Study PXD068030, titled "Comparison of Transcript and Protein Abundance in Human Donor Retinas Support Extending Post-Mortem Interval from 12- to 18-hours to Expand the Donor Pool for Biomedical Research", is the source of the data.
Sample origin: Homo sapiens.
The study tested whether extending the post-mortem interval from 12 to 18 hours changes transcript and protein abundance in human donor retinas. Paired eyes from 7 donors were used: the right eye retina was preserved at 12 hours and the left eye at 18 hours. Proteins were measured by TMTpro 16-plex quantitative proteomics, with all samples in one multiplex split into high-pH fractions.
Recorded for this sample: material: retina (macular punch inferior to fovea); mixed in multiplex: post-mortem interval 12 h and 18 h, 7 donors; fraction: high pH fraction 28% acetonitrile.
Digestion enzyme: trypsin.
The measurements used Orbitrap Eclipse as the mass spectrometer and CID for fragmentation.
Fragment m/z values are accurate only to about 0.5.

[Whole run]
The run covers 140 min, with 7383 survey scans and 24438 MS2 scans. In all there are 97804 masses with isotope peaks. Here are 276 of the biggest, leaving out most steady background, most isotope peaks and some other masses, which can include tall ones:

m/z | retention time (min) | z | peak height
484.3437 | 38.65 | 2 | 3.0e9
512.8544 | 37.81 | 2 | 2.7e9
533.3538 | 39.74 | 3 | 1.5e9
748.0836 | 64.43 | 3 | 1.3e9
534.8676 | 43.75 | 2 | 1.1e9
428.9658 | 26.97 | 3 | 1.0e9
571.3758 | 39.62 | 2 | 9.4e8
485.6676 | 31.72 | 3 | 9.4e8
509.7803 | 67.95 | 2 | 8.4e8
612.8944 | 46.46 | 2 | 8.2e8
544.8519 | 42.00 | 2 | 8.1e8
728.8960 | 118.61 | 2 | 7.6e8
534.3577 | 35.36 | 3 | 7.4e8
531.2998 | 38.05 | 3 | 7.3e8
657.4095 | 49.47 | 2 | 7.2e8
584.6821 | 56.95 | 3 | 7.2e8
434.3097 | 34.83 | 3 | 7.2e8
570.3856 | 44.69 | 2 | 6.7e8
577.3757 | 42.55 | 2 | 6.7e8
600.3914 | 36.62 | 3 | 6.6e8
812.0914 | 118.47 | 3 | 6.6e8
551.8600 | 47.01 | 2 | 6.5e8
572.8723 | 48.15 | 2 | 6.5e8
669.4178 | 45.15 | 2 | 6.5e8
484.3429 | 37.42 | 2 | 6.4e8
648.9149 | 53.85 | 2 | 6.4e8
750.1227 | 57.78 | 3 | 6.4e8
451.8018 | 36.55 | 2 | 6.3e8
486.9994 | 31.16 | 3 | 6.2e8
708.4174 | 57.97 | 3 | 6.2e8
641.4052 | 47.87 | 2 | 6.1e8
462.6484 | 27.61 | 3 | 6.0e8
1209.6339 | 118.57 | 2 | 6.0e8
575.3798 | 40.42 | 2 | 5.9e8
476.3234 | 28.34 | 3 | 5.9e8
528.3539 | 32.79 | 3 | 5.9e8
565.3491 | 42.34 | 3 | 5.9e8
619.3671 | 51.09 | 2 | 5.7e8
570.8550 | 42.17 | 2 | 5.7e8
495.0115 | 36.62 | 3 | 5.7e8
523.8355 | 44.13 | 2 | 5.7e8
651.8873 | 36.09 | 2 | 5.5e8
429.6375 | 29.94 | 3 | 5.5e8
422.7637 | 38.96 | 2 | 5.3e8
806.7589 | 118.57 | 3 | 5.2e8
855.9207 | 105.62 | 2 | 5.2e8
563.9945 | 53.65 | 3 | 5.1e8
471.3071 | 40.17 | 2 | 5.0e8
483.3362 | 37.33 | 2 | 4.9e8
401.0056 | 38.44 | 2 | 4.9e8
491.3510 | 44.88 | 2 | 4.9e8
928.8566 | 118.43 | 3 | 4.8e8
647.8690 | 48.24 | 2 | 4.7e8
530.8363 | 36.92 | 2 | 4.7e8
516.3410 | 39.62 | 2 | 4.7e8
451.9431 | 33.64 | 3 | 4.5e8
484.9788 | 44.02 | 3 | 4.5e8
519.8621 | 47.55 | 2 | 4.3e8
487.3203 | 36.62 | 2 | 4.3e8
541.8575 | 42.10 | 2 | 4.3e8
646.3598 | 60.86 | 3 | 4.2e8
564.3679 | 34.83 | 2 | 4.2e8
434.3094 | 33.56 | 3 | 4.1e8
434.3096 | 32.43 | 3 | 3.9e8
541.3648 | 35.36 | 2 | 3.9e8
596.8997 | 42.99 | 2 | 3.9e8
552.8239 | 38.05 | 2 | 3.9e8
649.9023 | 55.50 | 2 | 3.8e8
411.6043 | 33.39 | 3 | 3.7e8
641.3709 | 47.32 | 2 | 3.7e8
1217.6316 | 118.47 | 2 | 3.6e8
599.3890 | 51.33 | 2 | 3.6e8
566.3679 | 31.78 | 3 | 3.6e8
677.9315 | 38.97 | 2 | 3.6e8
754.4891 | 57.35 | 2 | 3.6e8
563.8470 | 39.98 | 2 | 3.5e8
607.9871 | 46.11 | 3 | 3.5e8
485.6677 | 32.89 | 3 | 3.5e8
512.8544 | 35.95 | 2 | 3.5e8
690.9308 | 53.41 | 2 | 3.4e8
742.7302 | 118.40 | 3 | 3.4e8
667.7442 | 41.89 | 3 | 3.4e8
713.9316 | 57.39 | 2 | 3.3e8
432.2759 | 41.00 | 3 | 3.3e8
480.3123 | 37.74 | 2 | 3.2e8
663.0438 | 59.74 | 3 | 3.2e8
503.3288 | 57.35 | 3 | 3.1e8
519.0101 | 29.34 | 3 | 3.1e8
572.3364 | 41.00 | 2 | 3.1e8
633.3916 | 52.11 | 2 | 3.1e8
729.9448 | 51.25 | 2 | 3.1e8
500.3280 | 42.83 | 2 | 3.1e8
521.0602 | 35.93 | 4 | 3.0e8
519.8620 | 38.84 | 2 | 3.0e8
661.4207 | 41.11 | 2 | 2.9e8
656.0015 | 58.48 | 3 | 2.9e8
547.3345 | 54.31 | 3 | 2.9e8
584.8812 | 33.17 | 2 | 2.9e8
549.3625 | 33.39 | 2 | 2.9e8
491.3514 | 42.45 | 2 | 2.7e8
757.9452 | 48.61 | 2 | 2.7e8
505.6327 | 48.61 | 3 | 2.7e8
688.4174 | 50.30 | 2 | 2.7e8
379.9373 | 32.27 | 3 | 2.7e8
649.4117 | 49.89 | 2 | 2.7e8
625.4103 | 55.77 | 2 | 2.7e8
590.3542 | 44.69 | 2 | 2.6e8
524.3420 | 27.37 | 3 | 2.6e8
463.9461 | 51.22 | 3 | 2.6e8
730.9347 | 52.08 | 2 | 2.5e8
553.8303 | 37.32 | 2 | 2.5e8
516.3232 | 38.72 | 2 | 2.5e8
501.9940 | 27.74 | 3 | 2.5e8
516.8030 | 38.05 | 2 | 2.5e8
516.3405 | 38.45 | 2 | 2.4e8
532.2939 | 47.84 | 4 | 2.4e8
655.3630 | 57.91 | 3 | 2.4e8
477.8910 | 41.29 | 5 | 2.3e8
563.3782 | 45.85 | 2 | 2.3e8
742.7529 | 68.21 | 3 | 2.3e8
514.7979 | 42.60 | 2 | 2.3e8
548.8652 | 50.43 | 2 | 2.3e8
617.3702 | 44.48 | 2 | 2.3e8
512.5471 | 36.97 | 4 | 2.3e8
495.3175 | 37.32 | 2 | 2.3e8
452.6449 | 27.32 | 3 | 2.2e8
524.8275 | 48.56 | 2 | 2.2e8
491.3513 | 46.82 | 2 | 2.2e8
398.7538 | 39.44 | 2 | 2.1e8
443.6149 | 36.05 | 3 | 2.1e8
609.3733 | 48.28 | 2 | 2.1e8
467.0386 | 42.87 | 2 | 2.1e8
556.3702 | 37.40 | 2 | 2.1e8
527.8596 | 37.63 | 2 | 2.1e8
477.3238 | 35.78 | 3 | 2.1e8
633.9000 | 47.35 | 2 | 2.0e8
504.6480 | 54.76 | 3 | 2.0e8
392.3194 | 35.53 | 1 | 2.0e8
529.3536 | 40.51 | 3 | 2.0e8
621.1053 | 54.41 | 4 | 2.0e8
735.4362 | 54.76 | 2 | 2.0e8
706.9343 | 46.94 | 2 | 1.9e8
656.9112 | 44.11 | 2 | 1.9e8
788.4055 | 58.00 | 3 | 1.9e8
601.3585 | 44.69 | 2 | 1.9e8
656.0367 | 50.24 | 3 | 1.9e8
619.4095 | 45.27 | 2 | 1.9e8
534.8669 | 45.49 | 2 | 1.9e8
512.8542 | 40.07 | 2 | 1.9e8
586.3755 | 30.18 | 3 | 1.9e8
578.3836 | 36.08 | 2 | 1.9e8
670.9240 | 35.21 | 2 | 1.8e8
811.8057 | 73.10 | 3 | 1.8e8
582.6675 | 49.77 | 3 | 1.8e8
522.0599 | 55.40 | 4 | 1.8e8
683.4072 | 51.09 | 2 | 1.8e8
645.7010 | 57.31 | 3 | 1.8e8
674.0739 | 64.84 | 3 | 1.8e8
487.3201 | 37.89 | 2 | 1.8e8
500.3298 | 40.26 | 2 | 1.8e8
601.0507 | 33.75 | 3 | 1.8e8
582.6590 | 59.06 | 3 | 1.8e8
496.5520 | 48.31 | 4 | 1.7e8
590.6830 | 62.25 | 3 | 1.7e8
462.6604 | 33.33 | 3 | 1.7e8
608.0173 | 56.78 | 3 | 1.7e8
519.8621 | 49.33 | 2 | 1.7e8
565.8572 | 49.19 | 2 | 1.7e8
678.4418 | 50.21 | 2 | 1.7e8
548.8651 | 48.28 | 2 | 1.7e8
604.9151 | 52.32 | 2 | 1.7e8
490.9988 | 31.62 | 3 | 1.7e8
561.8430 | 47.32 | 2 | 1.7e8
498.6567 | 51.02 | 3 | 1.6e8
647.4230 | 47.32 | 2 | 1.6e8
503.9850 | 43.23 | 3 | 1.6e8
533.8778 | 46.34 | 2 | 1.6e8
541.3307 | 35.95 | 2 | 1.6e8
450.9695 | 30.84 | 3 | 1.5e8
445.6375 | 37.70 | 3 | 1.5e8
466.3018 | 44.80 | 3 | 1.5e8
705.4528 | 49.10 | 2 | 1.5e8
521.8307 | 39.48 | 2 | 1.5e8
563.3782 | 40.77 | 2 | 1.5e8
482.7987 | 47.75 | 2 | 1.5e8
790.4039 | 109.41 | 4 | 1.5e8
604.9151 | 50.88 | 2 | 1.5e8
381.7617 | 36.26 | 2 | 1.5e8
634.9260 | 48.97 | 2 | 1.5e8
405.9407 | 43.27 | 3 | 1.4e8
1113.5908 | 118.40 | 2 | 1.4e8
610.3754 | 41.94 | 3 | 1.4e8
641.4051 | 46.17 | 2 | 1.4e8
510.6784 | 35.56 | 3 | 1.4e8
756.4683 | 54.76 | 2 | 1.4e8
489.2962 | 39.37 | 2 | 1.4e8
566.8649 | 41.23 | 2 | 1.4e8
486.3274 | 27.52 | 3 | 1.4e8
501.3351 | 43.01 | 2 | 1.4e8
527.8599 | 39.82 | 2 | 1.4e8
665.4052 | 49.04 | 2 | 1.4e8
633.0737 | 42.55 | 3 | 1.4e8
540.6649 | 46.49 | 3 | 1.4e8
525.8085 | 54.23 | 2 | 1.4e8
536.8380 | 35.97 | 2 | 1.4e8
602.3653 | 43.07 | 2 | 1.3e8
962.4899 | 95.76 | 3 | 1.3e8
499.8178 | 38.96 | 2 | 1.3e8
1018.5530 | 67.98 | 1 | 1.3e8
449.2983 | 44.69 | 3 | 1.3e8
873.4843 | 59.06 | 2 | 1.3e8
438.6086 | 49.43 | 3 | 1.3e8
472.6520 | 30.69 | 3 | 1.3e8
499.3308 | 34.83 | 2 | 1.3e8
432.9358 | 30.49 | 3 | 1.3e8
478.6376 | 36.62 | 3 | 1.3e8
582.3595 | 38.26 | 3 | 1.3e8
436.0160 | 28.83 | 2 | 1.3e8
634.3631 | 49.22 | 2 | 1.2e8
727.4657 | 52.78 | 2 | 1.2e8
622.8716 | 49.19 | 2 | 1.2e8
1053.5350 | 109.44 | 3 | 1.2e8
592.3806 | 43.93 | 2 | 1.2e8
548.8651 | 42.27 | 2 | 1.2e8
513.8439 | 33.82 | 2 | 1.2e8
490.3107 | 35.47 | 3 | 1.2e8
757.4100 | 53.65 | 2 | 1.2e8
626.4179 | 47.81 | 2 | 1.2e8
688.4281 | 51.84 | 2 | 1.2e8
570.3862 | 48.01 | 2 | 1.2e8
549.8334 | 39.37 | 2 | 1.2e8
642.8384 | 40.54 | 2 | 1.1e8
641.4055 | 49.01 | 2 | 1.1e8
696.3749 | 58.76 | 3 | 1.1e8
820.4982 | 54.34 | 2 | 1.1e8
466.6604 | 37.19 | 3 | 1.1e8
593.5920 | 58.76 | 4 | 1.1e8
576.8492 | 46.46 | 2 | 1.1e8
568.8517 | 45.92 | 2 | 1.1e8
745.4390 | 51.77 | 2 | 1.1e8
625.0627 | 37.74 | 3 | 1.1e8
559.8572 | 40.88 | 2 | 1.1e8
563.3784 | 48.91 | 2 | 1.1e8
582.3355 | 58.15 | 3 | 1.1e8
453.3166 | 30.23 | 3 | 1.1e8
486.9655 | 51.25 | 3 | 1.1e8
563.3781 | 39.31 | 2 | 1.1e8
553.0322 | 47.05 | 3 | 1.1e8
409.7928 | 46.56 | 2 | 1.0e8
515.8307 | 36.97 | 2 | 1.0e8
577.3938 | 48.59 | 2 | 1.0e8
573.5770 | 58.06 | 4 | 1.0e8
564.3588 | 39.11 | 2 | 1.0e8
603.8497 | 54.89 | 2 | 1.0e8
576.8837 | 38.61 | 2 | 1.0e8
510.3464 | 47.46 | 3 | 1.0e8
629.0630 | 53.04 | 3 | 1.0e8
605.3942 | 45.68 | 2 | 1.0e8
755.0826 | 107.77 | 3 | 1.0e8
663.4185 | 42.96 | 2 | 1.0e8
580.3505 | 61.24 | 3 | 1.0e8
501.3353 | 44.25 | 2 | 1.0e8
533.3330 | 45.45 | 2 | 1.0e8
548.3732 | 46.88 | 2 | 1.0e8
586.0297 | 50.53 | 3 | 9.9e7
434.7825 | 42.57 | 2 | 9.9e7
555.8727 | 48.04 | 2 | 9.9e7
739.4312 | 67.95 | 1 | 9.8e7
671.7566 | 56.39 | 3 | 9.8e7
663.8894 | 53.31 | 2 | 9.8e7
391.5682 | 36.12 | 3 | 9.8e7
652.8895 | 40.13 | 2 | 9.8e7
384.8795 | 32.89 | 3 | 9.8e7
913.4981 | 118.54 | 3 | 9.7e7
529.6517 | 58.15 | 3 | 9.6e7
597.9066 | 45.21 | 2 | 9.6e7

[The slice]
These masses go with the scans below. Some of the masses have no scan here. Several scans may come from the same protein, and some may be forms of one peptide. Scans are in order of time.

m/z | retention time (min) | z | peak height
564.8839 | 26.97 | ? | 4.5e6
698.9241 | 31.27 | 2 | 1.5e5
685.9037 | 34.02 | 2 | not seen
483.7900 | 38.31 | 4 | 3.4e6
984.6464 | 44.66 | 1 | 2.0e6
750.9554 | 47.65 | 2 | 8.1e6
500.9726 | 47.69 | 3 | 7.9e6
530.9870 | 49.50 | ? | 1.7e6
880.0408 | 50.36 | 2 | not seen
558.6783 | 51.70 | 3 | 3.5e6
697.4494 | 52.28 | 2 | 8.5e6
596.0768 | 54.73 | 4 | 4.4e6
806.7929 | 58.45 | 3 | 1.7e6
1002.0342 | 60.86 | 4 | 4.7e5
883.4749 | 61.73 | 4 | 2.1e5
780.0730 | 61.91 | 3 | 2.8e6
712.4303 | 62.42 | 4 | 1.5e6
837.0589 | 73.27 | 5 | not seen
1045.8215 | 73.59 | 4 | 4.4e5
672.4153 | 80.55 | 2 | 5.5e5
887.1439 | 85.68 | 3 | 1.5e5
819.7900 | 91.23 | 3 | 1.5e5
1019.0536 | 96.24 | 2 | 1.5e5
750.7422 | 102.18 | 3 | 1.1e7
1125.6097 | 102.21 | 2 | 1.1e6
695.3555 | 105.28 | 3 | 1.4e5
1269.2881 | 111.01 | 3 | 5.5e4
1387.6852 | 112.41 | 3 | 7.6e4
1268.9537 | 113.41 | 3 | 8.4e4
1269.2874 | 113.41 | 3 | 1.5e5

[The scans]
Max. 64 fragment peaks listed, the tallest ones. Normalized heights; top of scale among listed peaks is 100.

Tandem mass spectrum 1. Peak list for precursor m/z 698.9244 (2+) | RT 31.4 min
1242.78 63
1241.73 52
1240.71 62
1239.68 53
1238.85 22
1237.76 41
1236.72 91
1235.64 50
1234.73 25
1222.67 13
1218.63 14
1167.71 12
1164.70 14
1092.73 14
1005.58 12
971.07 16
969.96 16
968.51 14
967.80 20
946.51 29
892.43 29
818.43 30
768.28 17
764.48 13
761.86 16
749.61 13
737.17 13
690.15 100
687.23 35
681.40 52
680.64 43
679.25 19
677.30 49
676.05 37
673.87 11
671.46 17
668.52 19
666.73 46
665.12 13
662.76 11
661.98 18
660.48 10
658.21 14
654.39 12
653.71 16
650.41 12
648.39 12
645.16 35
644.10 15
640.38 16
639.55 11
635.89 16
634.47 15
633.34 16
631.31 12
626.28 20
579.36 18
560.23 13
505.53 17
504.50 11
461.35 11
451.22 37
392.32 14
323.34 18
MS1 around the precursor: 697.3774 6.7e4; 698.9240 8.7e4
Suggested sequence: (tmtpro)-SLQNAQK(tmtpro)
Est. probability: 80%
Identified fragments: p-H2O^2 690.15; y1 451.22; b5 818.43; b6 946.51; y5 892.43; y2 579.36; b2 505.53; b3 633.34; b1 392.32; y4 764.48; y3 650.41; y6 1005.58

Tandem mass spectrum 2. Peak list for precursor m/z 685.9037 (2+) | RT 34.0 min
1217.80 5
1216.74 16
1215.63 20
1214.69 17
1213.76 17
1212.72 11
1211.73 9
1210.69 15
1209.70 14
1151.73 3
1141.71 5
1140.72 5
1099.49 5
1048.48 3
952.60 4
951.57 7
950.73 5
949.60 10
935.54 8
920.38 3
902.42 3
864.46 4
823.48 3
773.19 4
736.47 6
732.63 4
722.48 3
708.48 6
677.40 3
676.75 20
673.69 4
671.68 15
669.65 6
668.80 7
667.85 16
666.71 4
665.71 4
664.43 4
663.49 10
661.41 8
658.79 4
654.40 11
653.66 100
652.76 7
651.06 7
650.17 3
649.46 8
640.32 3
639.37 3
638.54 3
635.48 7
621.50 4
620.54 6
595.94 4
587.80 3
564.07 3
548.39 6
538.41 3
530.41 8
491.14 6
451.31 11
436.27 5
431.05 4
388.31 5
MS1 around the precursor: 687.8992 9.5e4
Suggested sequence: (tmtpro)-MAGASPTK(tmtpro)
Est. probability: 90%
Identified fragments: p-H2O^2 676.75; y1 451.31; y7 935.54; y3 649.46; b4 635.48; y4 736.47; b1 436.27; y6 864.46; b5 722.48; b7 920.38; b7-H2O 902.42

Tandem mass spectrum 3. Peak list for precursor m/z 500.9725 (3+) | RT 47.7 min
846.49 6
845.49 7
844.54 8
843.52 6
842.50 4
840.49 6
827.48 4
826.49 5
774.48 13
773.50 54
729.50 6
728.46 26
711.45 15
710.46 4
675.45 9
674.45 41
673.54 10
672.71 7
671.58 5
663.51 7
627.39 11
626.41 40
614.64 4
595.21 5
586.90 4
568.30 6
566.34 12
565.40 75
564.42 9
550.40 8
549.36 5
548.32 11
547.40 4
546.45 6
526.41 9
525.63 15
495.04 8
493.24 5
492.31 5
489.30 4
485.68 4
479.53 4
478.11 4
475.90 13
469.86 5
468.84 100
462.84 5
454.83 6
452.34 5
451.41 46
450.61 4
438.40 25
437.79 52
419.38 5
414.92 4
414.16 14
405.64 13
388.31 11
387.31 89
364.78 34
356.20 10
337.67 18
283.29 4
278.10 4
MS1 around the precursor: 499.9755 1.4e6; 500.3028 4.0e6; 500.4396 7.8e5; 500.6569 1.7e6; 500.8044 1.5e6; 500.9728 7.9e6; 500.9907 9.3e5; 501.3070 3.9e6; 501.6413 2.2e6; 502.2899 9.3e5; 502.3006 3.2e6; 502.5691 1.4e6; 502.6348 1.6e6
Suggested sequence: (tmtpro)-AGLQVYNK(tmtpro)
Est. probability: 99%
Identified fragments: b6^2 468.84; b5^2 387.31; y2 565.40; b5 773.50; y1 451.41; b4 674.45; y3^2 364.78; y3 728.46; b4^2 337.67; y3-NH3 711.45; y4^2 414.16; b5 isotope 774.48; y2 isotope 566.34; b4 isotope 675.45; p-H2O^3 495.04; y3 isotope 729.50; b3 546.45; y1 isotope 452.34; y3-H2O 710.46

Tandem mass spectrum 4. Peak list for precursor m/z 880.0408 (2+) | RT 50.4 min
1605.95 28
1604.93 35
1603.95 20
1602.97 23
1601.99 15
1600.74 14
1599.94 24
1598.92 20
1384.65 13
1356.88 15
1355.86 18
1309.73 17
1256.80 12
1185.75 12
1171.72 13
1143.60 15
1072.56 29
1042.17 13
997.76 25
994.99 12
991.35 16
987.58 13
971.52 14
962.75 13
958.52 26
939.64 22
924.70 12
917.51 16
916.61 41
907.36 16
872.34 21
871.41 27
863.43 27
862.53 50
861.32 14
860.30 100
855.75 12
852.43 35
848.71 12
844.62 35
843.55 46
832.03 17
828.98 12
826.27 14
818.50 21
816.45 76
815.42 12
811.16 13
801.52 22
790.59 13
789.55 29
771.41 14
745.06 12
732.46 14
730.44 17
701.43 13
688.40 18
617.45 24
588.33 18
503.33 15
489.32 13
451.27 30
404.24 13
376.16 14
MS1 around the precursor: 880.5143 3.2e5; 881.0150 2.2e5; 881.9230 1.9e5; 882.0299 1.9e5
Suggested sequence: (tmtpro)-VVAGVAN(deam)ALAHK(tmtpro)
Est. probability: 99%
Identified fragments: y5 843.55; b7 916.61; y1 451.27; y6 958.52; b6 801.52; y11 1355.86; y2 588.33; b5 730.44; b7 isotope 917.51; y11 isotope 1356.88; b2 503.33; a1 376.16; b10 1171.72; b8 987.58; b1 404.24; y10 1256.80; y9 1185.75

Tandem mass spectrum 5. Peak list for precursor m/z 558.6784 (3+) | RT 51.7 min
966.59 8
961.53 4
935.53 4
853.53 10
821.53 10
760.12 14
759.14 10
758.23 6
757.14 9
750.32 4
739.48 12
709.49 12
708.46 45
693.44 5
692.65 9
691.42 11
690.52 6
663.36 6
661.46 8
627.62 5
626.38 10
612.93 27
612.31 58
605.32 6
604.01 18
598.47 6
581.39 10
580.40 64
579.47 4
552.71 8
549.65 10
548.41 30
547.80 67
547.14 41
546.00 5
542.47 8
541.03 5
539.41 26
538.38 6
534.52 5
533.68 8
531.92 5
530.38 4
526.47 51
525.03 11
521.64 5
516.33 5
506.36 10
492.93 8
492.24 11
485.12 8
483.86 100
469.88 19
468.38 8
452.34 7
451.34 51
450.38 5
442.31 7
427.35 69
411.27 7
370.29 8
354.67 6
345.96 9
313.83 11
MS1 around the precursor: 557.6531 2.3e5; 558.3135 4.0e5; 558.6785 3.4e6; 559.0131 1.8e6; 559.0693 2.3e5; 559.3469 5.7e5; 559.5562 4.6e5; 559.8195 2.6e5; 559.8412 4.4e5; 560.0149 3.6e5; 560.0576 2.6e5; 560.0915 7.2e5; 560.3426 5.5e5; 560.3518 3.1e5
Suggested sequence: (tmtpro)-HLALNLQEK(tmtpro)
Est. probability: 99%
Identified fragments: b6^2 483.86; b5^2 427.35; b7^2 547.80; y2 580.40; b8^2 612.31; y1 451.34; y3 708.46; b4 739.48; y3 isotope 709.49; y6^2 525.03; b3^2 313.83; y3-NH3 691.42; b3 626.38; y2 isotope 581.39; y4 821.53; b5 853.53; p-H2O^3 552.71; b4^2 370.29; b6 966.59; y5^2 468.38; y1 isotope 452.34; b1 442.31; y4^2 411.27; y3-H2O 690.52; a3 598.47; y5 935.53

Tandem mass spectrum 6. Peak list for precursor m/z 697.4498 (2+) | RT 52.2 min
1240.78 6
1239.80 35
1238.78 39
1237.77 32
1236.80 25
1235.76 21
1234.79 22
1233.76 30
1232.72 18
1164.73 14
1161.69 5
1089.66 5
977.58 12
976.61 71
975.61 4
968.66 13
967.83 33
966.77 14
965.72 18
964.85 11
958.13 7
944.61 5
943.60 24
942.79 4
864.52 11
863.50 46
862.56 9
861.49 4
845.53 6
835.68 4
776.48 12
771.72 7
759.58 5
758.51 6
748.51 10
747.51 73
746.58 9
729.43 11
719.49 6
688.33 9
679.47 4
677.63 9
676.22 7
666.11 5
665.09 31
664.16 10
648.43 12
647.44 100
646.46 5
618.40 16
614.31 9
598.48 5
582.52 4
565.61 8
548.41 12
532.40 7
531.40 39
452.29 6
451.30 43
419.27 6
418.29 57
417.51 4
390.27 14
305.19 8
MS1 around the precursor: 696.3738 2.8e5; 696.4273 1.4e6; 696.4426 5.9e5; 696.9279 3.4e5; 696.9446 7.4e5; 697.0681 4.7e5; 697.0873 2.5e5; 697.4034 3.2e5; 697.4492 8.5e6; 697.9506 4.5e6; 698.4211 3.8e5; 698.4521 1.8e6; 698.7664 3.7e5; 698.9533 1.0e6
Suggested sequence: (tmtpro)-IISEPVK(tmtpro)
Est. probability: 99%
Identified fragments: y3 647.44; b4 747.51; y6 976.61; b1 418.29; y5 863.50; y1 451.30; b2 531.40; b6 943.60; b3 618.40; a1 390.27; y6 isotope 977.58; y3 isotope 648.43; y4 776.48; y5 isotope 864.52; b4-H2O 729.43; b4 isotope 748.51; p-H2O^2 688.33; y5-H2O 845.53; y4-H2O 758.51; a4 719.49; b1 isotope 419.27; y1 isotope 452.29; b6 isotope 944.61

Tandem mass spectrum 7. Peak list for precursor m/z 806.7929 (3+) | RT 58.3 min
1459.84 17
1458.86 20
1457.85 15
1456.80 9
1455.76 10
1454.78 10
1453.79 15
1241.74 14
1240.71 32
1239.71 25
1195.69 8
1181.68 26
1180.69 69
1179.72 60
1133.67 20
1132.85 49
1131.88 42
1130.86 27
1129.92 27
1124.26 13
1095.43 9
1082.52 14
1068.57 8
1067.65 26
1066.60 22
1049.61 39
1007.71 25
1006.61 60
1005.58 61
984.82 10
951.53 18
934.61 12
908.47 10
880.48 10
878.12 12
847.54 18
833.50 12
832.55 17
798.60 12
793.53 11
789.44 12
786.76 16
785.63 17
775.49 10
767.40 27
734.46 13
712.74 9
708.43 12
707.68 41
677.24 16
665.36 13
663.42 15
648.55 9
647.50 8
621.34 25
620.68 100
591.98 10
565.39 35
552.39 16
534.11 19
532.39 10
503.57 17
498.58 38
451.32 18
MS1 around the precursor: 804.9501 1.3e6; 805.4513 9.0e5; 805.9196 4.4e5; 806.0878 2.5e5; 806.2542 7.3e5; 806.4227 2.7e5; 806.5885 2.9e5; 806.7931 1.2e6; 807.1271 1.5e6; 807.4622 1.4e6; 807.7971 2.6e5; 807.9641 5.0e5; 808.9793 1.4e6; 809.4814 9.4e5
Suggested sequence: (tmtpro)-TIQGQYAIPHPDQLTK(tmtpro)
Est. probability: 99%
Identified fragments: y8^2 620.68; y6 1005.58; b8 1179.72; b10^2 707.68; b7-NH3 1049.61; y8 1239.71; b7 1066.60; y1 451.32; b5 832.55; y2 552.39; y9^2 677.24; y3 665.36; y4 793.53; y4-H2O 775.49; b15^2 984.82; y5 908.47; y10^2 712.74; b3 or y3-H2O 647.50

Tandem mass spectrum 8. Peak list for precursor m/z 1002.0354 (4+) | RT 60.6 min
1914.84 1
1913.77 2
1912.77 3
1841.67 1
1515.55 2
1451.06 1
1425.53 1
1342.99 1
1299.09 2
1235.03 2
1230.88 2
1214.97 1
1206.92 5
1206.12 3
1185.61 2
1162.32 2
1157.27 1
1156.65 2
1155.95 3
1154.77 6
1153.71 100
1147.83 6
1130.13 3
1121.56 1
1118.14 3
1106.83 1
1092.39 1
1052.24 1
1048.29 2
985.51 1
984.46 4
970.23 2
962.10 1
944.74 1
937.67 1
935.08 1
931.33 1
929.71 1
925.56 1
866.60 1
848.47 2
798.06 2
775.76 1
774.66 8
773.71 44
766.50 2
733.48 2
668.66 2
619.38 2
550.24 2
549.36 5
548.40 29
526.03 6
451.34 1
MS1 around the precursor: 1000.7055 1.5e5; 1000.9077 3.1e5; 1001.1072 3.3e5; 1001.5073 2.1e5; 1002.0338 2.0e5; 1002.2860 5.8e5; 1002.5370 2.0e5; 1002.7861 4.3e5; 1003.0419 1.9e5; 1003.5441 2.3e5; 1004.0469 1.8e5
Suggested sequence: (tmtpro)-SILK(tmtpro)PSTPIPPQEGEEVGESSEEQDNAPK(tmtpro)
Est. probability: 99%
Identified fragments: b9^2 773.71; y2 548.40; b4^2 526.03; b5 1147.83; y2 isotope 549.36; b17^2 1206.12; y26^3 1130.13; y4 733.48; y3 619.38; b7^2 668.66

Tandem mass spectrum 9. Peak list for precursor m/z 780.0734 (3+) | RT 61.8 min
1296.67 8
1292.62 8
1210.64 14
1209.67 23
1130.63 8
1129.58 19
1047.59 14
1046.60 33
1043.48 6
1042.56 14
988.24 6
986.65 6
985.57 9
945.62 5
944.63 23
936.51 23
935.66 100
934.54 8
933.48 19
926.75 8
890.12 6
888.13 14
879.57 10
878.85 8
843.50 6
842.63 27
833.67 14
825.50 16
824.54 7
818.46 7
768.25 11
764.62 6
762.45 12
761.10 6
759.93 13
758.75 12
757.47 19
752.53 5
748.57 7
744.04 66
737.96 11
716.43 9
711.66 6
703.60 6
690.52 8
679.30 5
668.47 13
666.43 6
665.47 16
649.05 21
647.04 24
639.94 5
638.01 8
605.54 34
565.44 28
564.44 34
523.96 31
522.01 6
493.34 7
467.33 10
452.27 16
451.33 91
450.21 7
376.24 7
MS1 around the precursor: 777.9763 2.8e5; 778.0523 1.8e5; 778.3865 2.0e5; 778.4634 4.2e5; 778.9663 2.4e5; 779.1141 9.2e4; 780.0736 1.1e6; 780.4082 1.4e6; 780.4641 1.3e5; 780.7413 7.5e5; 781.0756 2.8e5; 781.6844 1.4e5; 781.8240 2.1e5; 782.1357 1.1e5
Suggested sequence: (tmtpro)-ASLNGADIYSGC(cam)C(cam)TLK(tmtpro)
Est. probability: 99%
Identified fragments: b15-H2O^2 935.66; y1 451.33; b9^2 605.54; y2 564.44; b8 1046.60; b8^2 523.96; y8^2 647.04; b15^2 944.63; b9 1209.67; b10^2 649.05; b7 933.48; y7 1129.58; b12^2 757.47; y4 825.50; y3 665.47; y1 isotope 452.27; y6 1042.56; b14^2 888.13; b8 isotope 1047.59; b9 isotope 1210.64; b11-H2O^2 668.47; b7^2 467.33; y5 985.57; y8 1292.62; b4 690.52; b7 isotope 934.54; y8-H2O^2 638.01; y7 isotope 1130.63; b10 1296.67; b6 818.46; b12-H2O^2 748.57; y5^2 493.34; b1 376.24; y5 isotope 986.65; y6 isotope 1043.48; y9^2 703.60; y6^2 522.01; y3 isotope 666.43; b10-H2O^2 639.94

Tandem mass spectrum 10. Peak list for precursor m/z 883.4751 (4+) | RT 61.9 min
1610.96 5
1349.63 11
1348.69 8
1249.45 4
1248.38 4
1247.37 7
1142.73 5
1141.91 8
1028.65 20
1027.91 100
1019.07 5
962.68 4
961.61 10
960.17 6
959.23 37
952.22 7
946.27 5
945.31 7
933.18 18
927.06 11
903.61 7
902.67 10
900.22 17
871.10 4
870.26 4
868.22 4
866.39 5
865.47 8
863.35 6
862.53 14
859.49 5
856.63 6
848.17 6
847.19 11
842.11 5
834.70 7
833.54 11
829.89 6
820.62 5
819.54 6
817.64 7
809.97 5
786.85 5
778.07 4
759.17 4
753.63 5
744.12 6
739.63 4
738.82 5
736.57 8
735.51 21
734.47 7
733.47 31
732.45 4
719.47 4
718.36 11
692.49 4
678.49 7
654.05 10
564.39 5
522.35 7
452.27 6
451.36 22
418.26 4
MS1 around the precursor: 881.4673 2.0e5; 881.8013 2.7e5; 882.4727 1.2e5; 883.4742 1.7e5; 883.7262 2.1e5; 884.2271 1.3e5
Suggested sequence: (tmtpro)-QK(tmtpro)PMNVGLSETQN(deam)GGMSQEAVGNIK(tmtpro)
Est. probability: 85%
Identified fragments: y17^2 1027.91; y1 451.36; y4 735.51; b10^2 847.19; b20^2 1349.63; b12^2 961.61; b6^2 654.05; b16^2 1141.91; y4 isotope 736.57; b2 865.47; y3 678.49; y5-NH3 817.64; y1 isotope 452.27; y2 564.39; b2 isotope 866.39

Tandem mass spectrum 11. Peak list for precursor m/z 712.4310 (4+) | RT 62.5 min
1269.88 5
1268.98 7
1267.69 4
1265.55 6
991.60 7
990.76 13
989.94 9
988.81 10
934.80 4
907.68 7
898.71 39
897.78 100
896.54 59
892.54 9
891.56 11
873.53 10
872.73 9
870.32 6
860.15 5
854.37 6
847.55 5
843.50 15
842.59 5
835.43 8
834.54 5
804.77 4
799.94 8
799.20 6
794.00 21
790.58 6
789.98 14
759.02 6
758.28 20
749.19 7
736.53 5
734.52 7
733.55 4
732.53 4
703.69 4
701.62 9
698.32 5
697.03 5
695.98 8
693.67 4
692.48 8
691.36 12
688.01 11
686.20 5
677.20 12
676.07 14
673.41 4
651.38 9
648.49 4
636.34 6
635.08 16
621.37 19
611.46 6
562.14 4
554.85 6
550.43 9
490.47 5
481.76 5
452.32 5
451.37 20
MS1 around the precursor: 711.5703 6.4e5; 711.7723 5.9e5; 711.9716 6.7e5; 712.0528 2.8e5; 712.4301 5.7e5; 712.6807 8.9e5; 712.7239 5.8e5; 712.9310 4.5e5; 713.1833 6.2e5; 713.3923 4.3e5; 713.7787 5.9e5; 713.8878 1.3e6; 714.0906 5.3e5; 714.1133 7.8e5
Suggested sequence: (tmtpro)-K(tmtpro)LEELELDEQQK(tmtpro)K(tmtpro)
Est. probability: 99%
Identified fragments: y1 451.37; y5^2 635.08; b6^2 676.07; b8^2 789.98; y7^2 749.19; y5 1268.98; b4^2 554.85; y5 isotope 1269.88; y1 isotope 452.32; y10^2 934.80; b7^2 732.53

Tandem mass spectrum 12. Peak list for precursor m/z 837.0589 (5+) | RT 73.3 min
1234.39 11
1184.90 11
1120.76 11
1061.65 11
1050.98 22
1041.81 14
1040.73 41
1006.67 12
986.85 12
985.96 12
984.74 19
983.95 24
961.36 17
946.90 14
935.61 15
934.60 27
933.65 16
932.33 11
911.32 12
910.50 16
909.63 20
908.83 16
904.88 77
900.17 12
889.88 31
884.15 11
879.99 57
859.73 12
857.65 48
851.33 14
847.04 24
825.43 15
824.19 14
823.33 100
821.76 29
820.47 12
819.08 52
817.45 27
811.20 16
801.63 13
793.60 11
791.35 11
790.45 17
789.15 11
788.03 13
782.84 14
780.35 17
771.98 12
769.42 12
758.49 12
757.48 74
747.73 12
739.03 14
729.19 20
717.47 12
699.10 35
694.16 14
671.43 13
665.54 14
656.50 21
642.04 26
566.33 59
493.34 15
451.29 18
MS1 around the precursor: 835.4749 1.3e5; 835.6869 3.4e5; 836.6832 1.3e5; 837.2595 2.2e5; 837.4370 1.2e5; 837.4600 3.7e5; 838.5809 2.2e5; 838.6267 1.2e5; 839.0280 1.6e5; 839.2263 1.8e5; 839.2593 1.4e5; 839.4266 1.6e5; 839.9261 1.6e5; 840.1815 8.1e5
Suggested sequence: (tmtpro)-K(tmtpro)TFPTVNPSTGEVIC(cam)QVAEGDK(tmtpro)EDVDK(tmtpro) picked at isotope +1
Est. probability: 99%
Identified fragments: y8^2 757.48; y2 566.33; y10^2 857.65; b14^2 1040.73; b7^2 699.10; b12^2 934.60; b6^2 642.04; b13^2 983.95; y13^2 1050.98; y5 909.63; y1 451.29; y4 780.35; b3^2 493.34; y3 665.54; b8^2 747.73; b2-H2O 820.47; b16^2 1184.90; b15^2 1120.76; b17^2 1234.39

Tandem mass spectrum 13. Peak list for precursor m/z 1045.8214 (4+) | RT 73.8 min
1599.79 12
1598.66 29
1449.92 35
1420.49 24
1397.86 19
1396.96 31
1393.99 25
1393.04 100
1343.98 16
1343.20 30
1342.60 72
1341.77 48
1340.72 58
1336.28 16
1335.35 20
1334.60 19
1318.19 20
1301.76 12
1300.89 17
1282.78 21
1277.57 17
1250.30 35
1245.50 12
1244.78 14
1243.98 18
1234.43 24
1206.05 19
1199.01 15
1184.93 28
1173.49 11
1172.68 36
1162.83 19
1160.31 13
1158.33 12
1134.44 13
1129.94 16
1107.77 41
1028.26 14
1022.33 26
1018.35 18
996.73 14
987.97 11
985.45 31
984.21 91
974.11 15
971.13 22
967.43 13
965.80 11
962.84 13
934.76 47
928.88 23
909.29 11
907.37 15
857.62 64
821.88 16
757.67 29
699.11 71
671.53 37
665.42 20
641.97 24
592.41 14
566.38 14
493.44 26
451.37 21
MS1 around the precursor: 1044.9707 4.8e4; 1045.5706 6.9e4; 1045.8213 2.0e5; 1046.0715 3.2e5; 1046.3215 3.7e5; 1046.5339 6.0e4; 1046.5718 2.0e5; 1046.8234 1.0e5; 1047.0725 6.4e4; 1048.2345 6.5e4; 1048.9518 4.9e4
Suggested sequence: (tmtpro)-K(tmtpro)TFPTVNPSTGEVIC(cam)QVAEGDK(tmtpro)EDVDK(tmtpro)
Est. probability: 99%
Identified fragments: y20^2 1393.04; b13^2 984.21; b7^2 699.11; y10^2 857.62; b12^2 934.76; y14^2 1107.77; y6^2 671.53; b24^3 1172.68; y17^2 1250.30; y21^2 1449.92; b7 1396.96; y8^2 757.67; y24^2 1598.66; b16^2 1184.93; b3^2 493.44; b17^2 1234.43; b6^2 641.97; b21^2 1420.49; y12^2 971.13; y1 451.37; b6 1282.78; y3 665.42; y19-H2O^2 1335.35; b19^2 1334.60; b7 isotope 1397.86; y18^2 1300.89; y2 566.38; b5^2 592.41; b23^3 1134.44; y5 909.29

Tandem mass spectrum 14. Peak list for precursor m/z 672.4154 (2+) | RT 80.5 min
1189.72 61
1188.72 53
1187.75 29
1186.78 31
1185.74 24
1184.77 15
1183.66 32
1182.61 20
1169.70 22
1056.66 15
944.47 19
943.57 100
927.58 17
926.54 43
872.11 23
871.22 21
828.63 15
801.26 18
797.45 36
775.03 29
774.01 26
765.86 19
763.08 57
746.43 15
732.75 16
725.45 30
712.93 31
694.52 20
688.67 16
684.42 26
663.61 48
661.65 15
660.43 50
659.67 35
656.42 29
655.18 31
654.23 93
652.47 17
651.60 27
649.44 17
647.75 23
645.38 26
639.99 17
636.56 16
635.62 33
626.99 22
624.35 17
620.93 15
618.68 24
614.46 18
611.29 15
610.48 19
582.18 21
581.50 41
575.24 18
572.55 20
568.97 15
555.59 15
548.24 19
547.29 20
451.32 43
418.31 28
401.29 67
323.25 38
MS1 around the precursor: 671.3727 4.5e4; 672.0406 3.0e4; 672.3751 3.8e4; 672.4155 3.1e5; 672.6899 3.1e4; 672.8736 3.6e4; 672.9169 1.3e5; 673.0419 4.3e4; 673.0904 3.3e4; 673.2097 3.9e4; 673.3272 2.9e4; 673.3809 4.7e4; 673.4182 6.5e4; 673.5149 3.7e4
Suggested sequence: (tmtpro)-LELPADLLR
Est. probability: 99%
Identified fragments: b6 943.57; y3 401.29; b3 660.43; p-H2O^2 663.61; y8 926.54; y7 797.45; b1 418.31; y6 684.42; b8 1169.70; b2 547.29; b6 isotope 944.47; y8 isotope 927.58; b5 828.63; b7 1056.66

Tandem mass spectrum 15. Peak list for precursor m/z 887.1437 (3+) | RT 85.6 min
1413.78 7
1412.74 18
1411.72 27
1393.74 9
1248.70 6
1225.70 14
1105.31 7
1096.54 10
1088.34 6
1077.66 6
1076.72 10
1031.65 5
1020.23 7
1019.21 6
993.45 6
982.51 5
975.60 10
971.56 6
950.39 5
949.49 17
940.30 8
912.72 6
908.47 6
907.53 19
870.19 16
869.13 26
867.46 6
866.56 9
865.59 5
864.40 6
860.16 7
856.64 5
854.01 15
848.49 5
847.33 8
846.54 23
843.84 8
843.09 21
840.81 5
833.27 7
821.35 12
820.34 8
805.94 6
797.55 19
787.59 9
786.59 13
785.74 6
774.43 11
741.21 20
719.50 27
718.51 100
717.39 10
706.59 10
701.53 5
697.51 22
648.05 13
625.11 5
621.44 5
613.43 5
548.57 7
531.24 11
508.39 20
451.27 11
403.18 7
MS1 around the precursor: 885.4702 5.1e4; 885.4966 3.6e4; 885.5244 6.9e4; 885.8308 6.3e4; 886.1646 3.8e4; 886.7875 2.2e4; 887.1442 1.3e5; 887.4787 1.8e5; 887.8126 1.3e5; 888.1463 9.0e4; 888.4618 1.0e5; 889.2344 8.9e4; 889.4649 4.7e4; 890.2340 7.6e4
Suggested sequence: (tmtpro)-DSLSLEFESVC(cam)LEQPIGK(tmtpro)
Est. probability: 99%
Identified fragments: y4 718.51; b10 1411.72; y4 isotope 719.50; y5 846.54; b10-H2O^2 697.51; b12^2 843.09; y2 508.39; b13^2 907.53; b10 isotope 1412.74; b6 949.49; b8 1225.70; b11^2 786.59; b9-H2O^2 648.05; y1 451.27; b16^2 1076.72; b7 1096.54; y6 975.60; b10^2 706.59; b10-H2O 1393.74; b5 820.34; y8 1248.70; b14^2 971.56; b6 isotope 950.39; y4-NH3 701.53; y3 621.44

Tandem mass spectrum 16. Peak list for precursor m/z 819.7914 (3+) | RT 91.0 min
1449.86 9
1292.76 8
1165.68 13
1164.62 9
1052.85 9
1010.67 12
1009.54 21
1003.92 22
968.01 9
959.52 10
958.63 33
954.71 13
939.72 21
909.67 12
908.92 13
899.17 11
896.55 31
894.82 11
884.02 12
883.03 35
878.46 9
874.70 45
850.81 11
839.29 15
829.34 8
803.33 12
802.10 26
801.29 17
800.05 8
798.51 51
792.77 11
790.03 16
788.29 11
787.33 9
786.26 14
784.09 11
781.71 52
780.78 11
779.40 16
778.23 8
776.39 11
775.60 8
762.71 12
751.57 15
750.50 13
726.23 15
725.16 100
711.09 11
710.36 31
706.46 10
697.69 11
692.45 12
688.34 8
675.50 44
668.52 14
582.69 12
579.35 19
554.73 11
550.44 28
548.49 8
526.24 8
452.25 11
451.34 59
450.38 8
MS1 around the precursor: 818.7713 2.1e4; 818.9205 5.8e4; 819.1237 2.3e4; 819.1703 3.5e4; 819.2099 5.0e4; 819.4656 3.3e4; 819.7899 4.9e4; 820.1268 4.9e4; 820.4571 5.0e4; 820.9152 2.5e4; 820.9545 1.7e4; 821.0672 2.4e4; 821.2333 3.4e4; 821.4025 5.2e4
Suggested sequence: (tmtpro)-SGSTITAEIQGVIDAC(cam)VK(tmtpro)
Est. probability: 99%
Identified fragments: b12^2 725.16; y1 451.34; b13^2 781.71; b15^2 874.70; b11^2 675.50; y3 710.36; y5 896.55; y2 550.44; y6 1009.54; b14^2 839.29; b5 750.50; y8 1165.68; b16^2 954.71; y6 isotope 1010.67; y3-H2O 692.45; y1 isotope 452.25; b9 1164.62; b10 1292.76

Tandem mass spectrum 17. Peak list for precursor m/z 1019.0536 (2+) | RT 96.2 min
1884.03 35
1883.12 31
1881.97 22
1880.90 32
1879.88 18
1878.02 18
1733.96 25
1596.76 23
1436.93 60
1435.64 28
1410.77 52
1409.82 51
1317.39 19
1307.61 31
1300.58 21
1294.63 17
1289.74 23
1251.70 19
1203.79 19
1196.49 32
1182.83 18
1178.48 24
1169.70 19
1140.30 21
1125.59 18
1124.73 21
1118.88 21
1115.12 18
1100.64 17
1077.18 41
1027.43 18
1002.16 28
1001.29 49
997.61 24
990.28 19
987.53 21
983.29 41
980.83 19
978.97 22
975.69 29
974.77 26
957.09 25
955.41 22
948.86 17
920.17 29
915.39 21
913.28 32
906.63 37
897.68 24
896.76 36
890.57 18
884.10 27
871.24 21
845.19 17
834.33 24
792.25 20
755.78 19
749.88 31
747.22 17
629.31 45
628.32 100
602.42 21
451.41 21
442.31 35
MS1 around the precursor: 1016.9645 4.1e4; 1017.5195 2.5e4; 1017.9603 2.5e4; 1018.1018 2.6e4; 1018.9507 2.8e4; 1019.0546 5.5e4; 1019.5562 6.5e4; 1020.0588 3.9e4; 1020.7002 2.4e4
Suggested sequence: (tmtpro)-PTVFFDIAVDGEPLGR
Est. probability: 65%
Identified fragments: y6 628.32; b10 isotope 1410.77; b10 1409.82; y6 isotope 629.31; b5 896.76; y4 442.31; y9 913.28; y13 1435.64; b5 isotope 897.68; b7 1124.73; b3 602.42; b7 isotope 1125.59; b9 1294.63

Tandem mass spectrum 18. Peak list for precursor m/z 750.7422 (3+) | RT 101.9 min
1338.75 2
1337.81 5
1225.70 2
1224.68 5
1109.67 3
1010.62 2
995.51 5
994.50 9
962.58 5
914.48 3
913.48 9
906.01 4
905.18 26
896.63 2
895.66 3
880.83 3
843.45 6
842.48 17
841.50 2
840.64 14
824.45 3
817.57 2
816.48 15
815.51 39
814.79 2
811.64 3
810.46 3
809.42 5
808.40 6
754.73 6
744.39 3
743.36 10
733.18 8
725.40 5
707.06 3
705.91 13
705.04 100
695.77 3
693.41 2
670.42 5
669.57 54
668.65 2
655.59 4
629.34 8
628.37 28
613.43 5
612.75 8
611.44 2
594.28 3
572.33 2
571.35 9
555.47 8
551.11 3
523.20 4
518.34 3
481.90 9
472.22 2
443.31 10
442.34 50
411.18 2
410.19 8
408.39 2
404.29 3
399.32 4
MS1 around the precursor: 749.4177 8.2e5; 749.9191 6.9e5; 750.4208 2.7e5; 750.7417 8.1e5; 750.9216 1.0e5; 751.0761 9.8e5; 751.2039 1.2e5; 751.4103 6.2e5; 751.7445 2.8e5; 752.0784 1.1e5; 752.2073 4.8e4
Suggested sequence: (tmtpro)-VNPTVFFDIAVDGEPLGR
Est. probability: 99%
Identified fragments: b10^2 705.04; b9^2 669.57; y4 442.34; b5 815.51; y6 628.37; b14^2 905.18; y8 842.48; b5 isotope 816.48; b13^2 840.64; y4 isotope 443.31; y7 743.36; y5 571.35; y9 913.48; b6^2 481.90; y6 isotope 629.34; y8 isotope 843.45; b8 1224.68; b6 962.58; b9 1337.81; y7-H2O 725.40; b1 404.29; b7 1109.67; y8-H2O 824.45; b2 518.34; y9 isotope 914.48; y7 isotope 744.39; b8 isotope 1225.70; y5 isotope 572.33; b9 isotope 1338.75

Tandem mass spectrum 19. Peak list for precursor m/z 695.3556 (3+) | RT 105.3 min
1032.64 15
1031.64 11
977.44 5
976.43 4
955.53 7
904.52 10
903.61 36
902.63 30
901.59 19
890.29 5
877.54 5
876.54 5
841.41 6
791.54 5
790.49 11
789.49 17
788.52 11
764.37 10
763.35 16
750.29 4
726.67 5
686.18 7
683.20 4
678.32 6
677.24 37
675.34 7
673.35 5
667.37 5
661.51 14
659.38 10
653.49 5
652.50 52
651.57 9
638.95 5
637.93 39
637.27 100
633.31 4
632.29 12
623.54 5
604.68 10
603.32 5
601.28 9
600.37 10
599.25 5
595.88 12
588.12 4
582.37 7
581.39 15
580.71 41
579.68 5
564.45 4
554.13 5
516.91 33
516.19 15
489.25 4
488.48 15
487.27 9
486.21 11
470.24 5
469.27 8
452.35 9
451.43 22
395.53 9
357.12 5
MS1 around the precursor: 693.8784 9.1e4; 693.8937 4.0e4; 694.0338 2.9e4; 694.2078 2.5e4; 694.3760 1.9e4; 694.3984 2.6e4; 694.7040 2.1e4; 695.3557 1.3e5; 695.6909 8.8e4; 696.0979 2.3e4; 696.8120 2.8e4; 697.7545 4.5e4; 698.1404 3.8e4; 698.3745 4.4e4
Suggested sequence: (tmtpro)-ADLC(cam)LVMTIMN(deam)GGDIR
Est. probability: 98%
Identified fragments: y7 763.35; y6 632.29; y14-H2O^2 788.52; y11^2 or b8^2 604.68; b15^2 955.53; b13^2 841.41; y9 977.44; y8 876.54; y6 isotope 633.31; b6 976.43

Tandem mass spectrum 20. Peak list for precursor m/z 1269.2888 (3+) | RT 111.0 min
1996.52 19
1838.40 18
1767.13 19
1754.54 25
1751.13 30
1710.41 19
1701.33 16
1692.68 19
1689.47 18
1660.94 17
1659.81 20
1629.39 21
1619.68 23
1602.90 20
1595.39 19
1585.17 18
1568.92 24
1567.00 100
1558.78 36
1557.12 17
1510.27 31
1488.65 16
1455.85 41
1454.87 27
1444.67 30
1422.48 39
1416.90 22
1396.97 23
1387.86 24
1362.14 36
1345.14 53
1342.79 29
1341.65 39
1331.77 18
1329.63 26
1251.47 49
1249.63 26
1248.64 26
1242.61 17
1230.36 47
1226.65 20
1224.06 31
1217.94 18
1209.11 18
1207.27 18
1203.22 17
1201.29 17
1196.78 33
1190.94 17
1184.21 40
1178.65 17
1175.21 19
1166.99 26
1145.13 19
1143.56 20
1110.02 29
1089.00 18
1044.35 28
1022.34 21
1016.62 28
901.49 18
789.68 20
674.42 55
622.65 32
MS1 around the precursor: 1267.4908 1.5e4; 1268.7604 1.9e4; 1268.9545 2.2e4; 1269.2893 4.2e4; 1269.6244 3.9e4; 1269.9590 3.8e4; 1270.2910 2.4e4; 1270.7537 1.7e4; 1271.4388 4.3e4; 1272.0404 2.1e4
Suggested sequence: (tmtpro)-GFDPFM(ox)NLVIDEC(cam)VEMATSGQQN(deam)NIGMVVIR
Est. probability: 70%
Close rivals: (tmtpro)-GFDPFM(ox)NLVIDEC(cam)VEMATSGQ(deam)QNNIGMVVIR (confidence 5%); (tmtpro)-GFDPFM(ox)NLVIDEC(cam)VEMATSGQQNN(deam)IGMVVIR (confidence 5%)
Identified fragments, taking the likeliest candidate: b25^2 1567.00; y6 674.42; b19-H2O^2 1230.36; b9 1341.65; b24^2 1510.27; y22-H2O^2 1224.06; b9 isotope 1342.79; y9 1016.62; b15^2 1044.35; b10 1454.87; y12 1329.63; b26^2 1595.39; b17^2 1145.13; b28^2 1710.41; y8 901.49; b21^2 1331.77; b8 1242.61; b28-H2O^2 1701.33

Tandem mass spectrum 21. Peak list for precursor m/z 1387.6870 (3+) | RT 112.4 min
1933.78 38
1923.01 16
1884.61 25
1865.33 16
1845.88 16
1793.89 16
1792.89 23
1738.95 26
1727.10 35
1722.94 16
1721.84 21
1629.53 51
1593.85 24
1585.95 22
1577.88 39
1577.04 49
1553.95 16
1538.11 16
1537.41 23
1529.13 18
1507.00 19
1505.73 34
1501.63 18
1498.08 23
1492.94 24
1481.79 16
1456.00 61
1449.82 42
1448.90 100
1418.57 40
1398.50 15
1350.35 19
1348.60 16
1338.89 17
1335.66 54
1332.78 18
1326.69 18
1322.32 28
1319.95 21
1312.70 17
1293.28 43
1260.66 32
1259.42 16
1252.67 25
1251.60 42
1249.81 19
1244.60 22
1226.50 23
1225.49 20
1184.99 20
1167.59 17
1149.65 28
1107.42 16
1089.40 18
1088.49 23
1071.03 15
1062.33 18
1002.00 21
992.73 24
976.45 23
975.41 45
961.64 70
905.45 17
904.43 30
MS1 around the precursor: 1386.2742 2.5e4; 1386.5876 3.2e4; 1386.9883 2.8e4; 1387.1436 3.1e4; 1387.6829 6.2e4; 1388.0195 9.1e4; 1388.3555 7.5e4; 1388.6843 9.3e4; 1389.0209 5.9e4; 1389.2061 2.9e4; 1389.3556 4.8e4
Suggested sequence: (tmtpro)-QALVEFEDVLGAC(cam)NAVNYAADNQIYIAGHPAFVNY
Est. probability: 90%
Identified fragments: b10 1448.90; b15^2 961.64; b24^2 1456.00; b9 1335.66; b27^2 1629.53; b12 1577.04; y9 975.41; y23^2 1293.28; b10 isotope 1449.82; y11 1251.60; b12 isotope 1577.88; b33^2 1933.78; b11 1505.73; y8 904.43; b18^2 1149.65; y11 isotope 1252.67; y13 1492.94; b26^2 1593.85; b6 992.73; y10 1088.49; b25^2 1537.41; y16 1792.89; y9 isotope 976.45; y15 1721.84; b19^2 1184.99; y10 isotope 1089.40; y8 isotope 905.45; y34^2 1865.33; y16 isotope 1793.89; y15 isotope 1722.94; y19^2 1071.03

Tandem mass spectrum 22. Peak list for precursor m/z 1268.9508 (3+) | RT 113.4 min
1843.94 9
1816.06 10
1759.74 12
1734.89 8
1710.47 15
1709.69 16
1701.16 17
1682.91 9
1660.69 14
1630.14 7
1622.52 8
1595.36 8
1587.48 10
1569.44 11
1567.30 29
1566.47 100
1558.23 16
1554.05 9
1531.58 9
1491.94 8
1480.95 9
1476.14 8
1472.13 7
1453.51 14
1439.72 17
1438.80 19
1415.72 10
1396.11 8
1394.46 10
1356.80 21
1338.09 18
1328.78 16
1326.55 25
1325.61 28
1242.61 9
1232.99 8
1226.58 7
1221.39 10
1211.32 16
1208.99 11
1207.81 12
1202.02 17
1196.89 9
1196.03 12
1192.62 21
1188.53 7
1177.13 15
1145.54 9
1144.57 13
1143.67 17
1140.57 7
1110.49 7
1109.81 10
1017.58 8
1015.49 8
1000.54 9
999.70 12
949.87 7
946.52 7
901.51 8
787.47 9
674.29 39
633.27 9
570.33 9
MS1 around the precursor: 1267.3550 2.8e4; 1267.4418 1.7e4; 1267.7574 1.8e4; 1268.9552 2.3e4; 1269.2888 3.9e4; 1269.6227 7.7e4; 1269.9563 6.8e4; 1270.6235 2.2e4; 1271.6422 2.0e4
Suggested sequence: (tmtpro)-GFDPFMNLVIDEC(cam)VEM(ox)ATSGQQNNIGMVVIR
Est. probability: 99%
Identified fragments: b25^2 1566.47; y6 674.29; b9 1325.61; b9 isotope 1326.55; b10 1438.80; y10 1143.67; b10 isotope 1439.72; y12 1328.78; b28^2 1709.69; y10 isotope 1144.57; b18^2 1196.03; b30^2 1816.06; y13 1415.72; b16^2 1109.81; y7 787.47; b12 1682.91; y16 1734.89; y8 901.51; b22^2 1396.11; y9 1015.49; b8 1226.58

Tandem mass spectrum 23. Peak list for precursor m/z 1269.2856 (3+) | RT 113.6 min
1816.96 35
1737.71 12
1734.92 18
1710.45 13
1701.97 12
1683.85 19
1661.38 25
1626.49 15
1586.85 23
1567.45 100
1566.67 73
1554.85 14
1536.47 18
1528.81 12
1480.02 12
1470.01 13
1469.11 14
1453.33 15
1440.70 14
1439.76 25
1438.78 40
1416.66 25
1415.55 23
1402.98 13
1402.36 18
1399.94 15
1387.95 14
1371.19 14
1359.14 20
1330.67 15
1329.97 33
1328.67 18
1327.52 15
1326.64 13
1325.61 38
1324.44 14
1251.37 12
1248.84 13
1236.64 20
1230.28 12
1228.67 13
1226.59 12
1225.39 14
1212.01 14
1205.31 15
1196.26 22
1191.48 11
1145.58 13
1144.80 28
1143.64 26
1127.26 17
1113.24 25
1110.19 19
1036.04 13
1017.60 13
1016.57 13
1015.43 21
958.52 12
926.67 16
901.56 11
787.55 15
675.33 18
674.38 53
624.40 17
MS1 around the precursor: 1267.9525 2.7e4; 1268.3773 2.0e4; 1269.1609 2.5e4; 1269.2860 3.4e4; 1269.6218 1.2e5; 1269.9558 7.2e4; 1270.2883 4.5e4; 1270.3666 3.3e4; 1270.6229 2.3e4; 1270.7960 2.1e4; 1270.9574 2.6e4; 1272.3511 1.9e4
Suggested sequence: (tmtpro)-GFDPFMNLVIDEC(cam)VEM(ox)ATSGQQNNIGMVVIR picked at isotope +1
Est. probability: 65%
Close rivals: (tmtpro)-GFDPFMN(deam)LVIDEC(cam)VEM(ox)ATSGQQNNIGMVVIR (confidence 20%)
The extra dalton could be deamidation or an isotope peak.
Identified fragments, taking the likeliest candidate: b25^2 1566.67; y6 674.38; b10 1438.78; b9 1325.61; y10 1143.64; y13 isotope 1416.66; b10 isotope 1439.76; y13 1415.55; y9 1015.43; y16 1734.92; y6 isotope 675.33; y12 1328.67; b3 624.40; y7 787.55; y26^2 1469.11; b9 isotope 1326.64; y9 isotope 1016.57; b15^2 1036.04; b19-H2O^2 1230.28; y8 901.56

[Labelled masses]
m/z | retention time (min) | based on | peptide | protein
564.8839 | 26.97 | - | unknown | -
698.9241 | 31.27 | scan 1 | (tmtpro)-SLQNAQK(tmtpro) (uncertain) | SMC1A, if the peptide is right
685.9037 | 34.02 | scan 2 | (tmtpro)-MAGASPTK(tmtpro) | OS9 (or a close relative)
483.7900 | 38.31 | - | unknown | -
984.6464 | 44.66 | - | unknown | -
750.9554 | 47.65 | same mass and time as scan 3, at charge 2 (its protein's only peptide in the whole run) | (tmtpro)-AGLQVYNK(tmtpro) | CD59 (rests on one peptide)
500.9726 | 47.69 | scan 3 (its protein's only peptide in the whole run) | (tmtpro)-AGLQVYNK(tmtpro) | CD59 (rests on one peptide)
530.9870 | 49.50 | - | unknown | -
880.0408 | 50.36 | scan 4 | (tmtpro)-VVAGVAN(deam)ALAHK(tmtpro) | HBB (or a close relative)
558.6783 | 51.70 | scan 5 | (tmtpro)-HLALNLQEK(tmtpro) | SMC1A
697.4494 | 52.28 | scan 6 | (tmtpro)-IISEPVK(tmtpro) | GRK1
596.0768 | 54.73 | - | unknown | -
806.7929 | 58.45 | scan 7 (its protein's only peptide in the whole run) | (tmtpro)-TIQGQYAIPHPDQLTK(tmtpro) | PCBP3 (rests on one peptide)
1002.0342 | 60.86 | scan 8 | (tmtpro)-SILK(tmtpro)PSTPIPPQEGEEVGESSEEQDNAPK(tmtpro) | TJP2
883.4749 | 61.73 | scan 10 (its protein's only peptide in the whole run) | (tmtpro)-QK(tmtpro)PMNVGLSETQN(deam)GGMSQEAVGNIK(tmtpro) | DDX18 (rests on one peptide)
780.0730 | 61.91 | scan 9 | (tmtpro)-ASLNGADIYSGC(cam)C(cam)TLK(tmtpro) | HNRNPL
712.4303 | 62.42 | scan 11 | (tmtpro)-K(tmtpro)LEELELDEQQK(tmtpro)K(tmtpro) | MAP2K2
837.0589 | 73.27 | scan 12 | (tmtpro)-K(tmtpro)TFPTVNPSTGEVIC(cam)QVAEGDK(tmtpro)EDVDK(tmtpro) picked at isotope +1 | ALDH2
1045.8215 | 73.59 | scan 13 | (tmtpro)-K(tmtpro)TFPTVNPSTGEVIC(cam)QVAEGDK(tmtpro)EDVDK(tmtpro) | ALDH2
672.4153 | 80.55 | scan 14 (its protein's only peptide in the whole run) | (tmtpro)-LELPADLLR | SAMD11 (rests on one peptide)
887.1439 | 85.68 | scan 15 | (tmtpro)-DSLSLEFESVC(cam)LEQPIGK(tmtpro) | GRK1
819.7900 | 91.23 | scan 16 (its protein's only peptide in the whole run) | (tmtpro)-SGSTITAEIQGVIDAC(cam)VK(tmtpro) | AP3M2 (rests on one peptide)
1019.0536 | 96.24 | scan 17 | (tmtpro)-PTVFFDIAVDGEPLGR (uncertain) | PPIA, if the peptide is right
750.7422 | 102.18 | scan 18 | (tmtpro)-VNPTVFFDIAVDGEPLGR | PPIA
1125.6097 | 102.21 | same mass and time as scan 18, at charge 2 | (tmtpro)-VNPTVFFDIAVDGEPLGR | PPIA
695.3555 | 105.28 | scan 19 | (tmtpro)-ADLC(cam)LVMTIMN(deam)GGDIR | GRK1
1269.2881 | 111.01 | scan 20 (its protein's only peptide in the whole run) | (tmtpro)-GFDPFM(ox)NLVIDEC(cam)VEMATSGQQN(deam)NIGMVVIR (uncertain) | SNRPG (rests on one peptide)
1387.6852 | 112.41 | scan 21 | (tmtpro)-QALVEFEDVLGAC(cam)NAVNYAADNQIYIAGHPAFVNY | HNRNPL
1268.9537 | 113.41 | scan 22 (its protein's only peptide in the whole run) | (tmtpro)-GFDPFMNLVIDEC(cam)VEM(ox)ATSGQQNNIGMVVIR | SNRPG (rests on one peptide)
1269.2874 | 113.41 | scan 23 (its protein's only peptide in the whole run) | (tmtpro)-GFDPFMNLVIDEC(cam)VEM(ox)ATSGQQNNIGMVVIR picked at isotope +1 (uncertain) | SNRPG (rests on one peptide)

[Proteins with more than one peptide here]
- Scans 6, 15 and 19: 3 peptides of Rhodopsin kinase GRK1 (GRK1, Q15835). These scans cover residues 52-69, 261-276 and 408-414 of its 563 residues.
- Scans 9 and 21: 2 peptides of Heterogeneous nuclear ribonucleoprotein L (HNRNPL, P14866). These scans cover residues 139-173 and 249-264 of its 589 residues.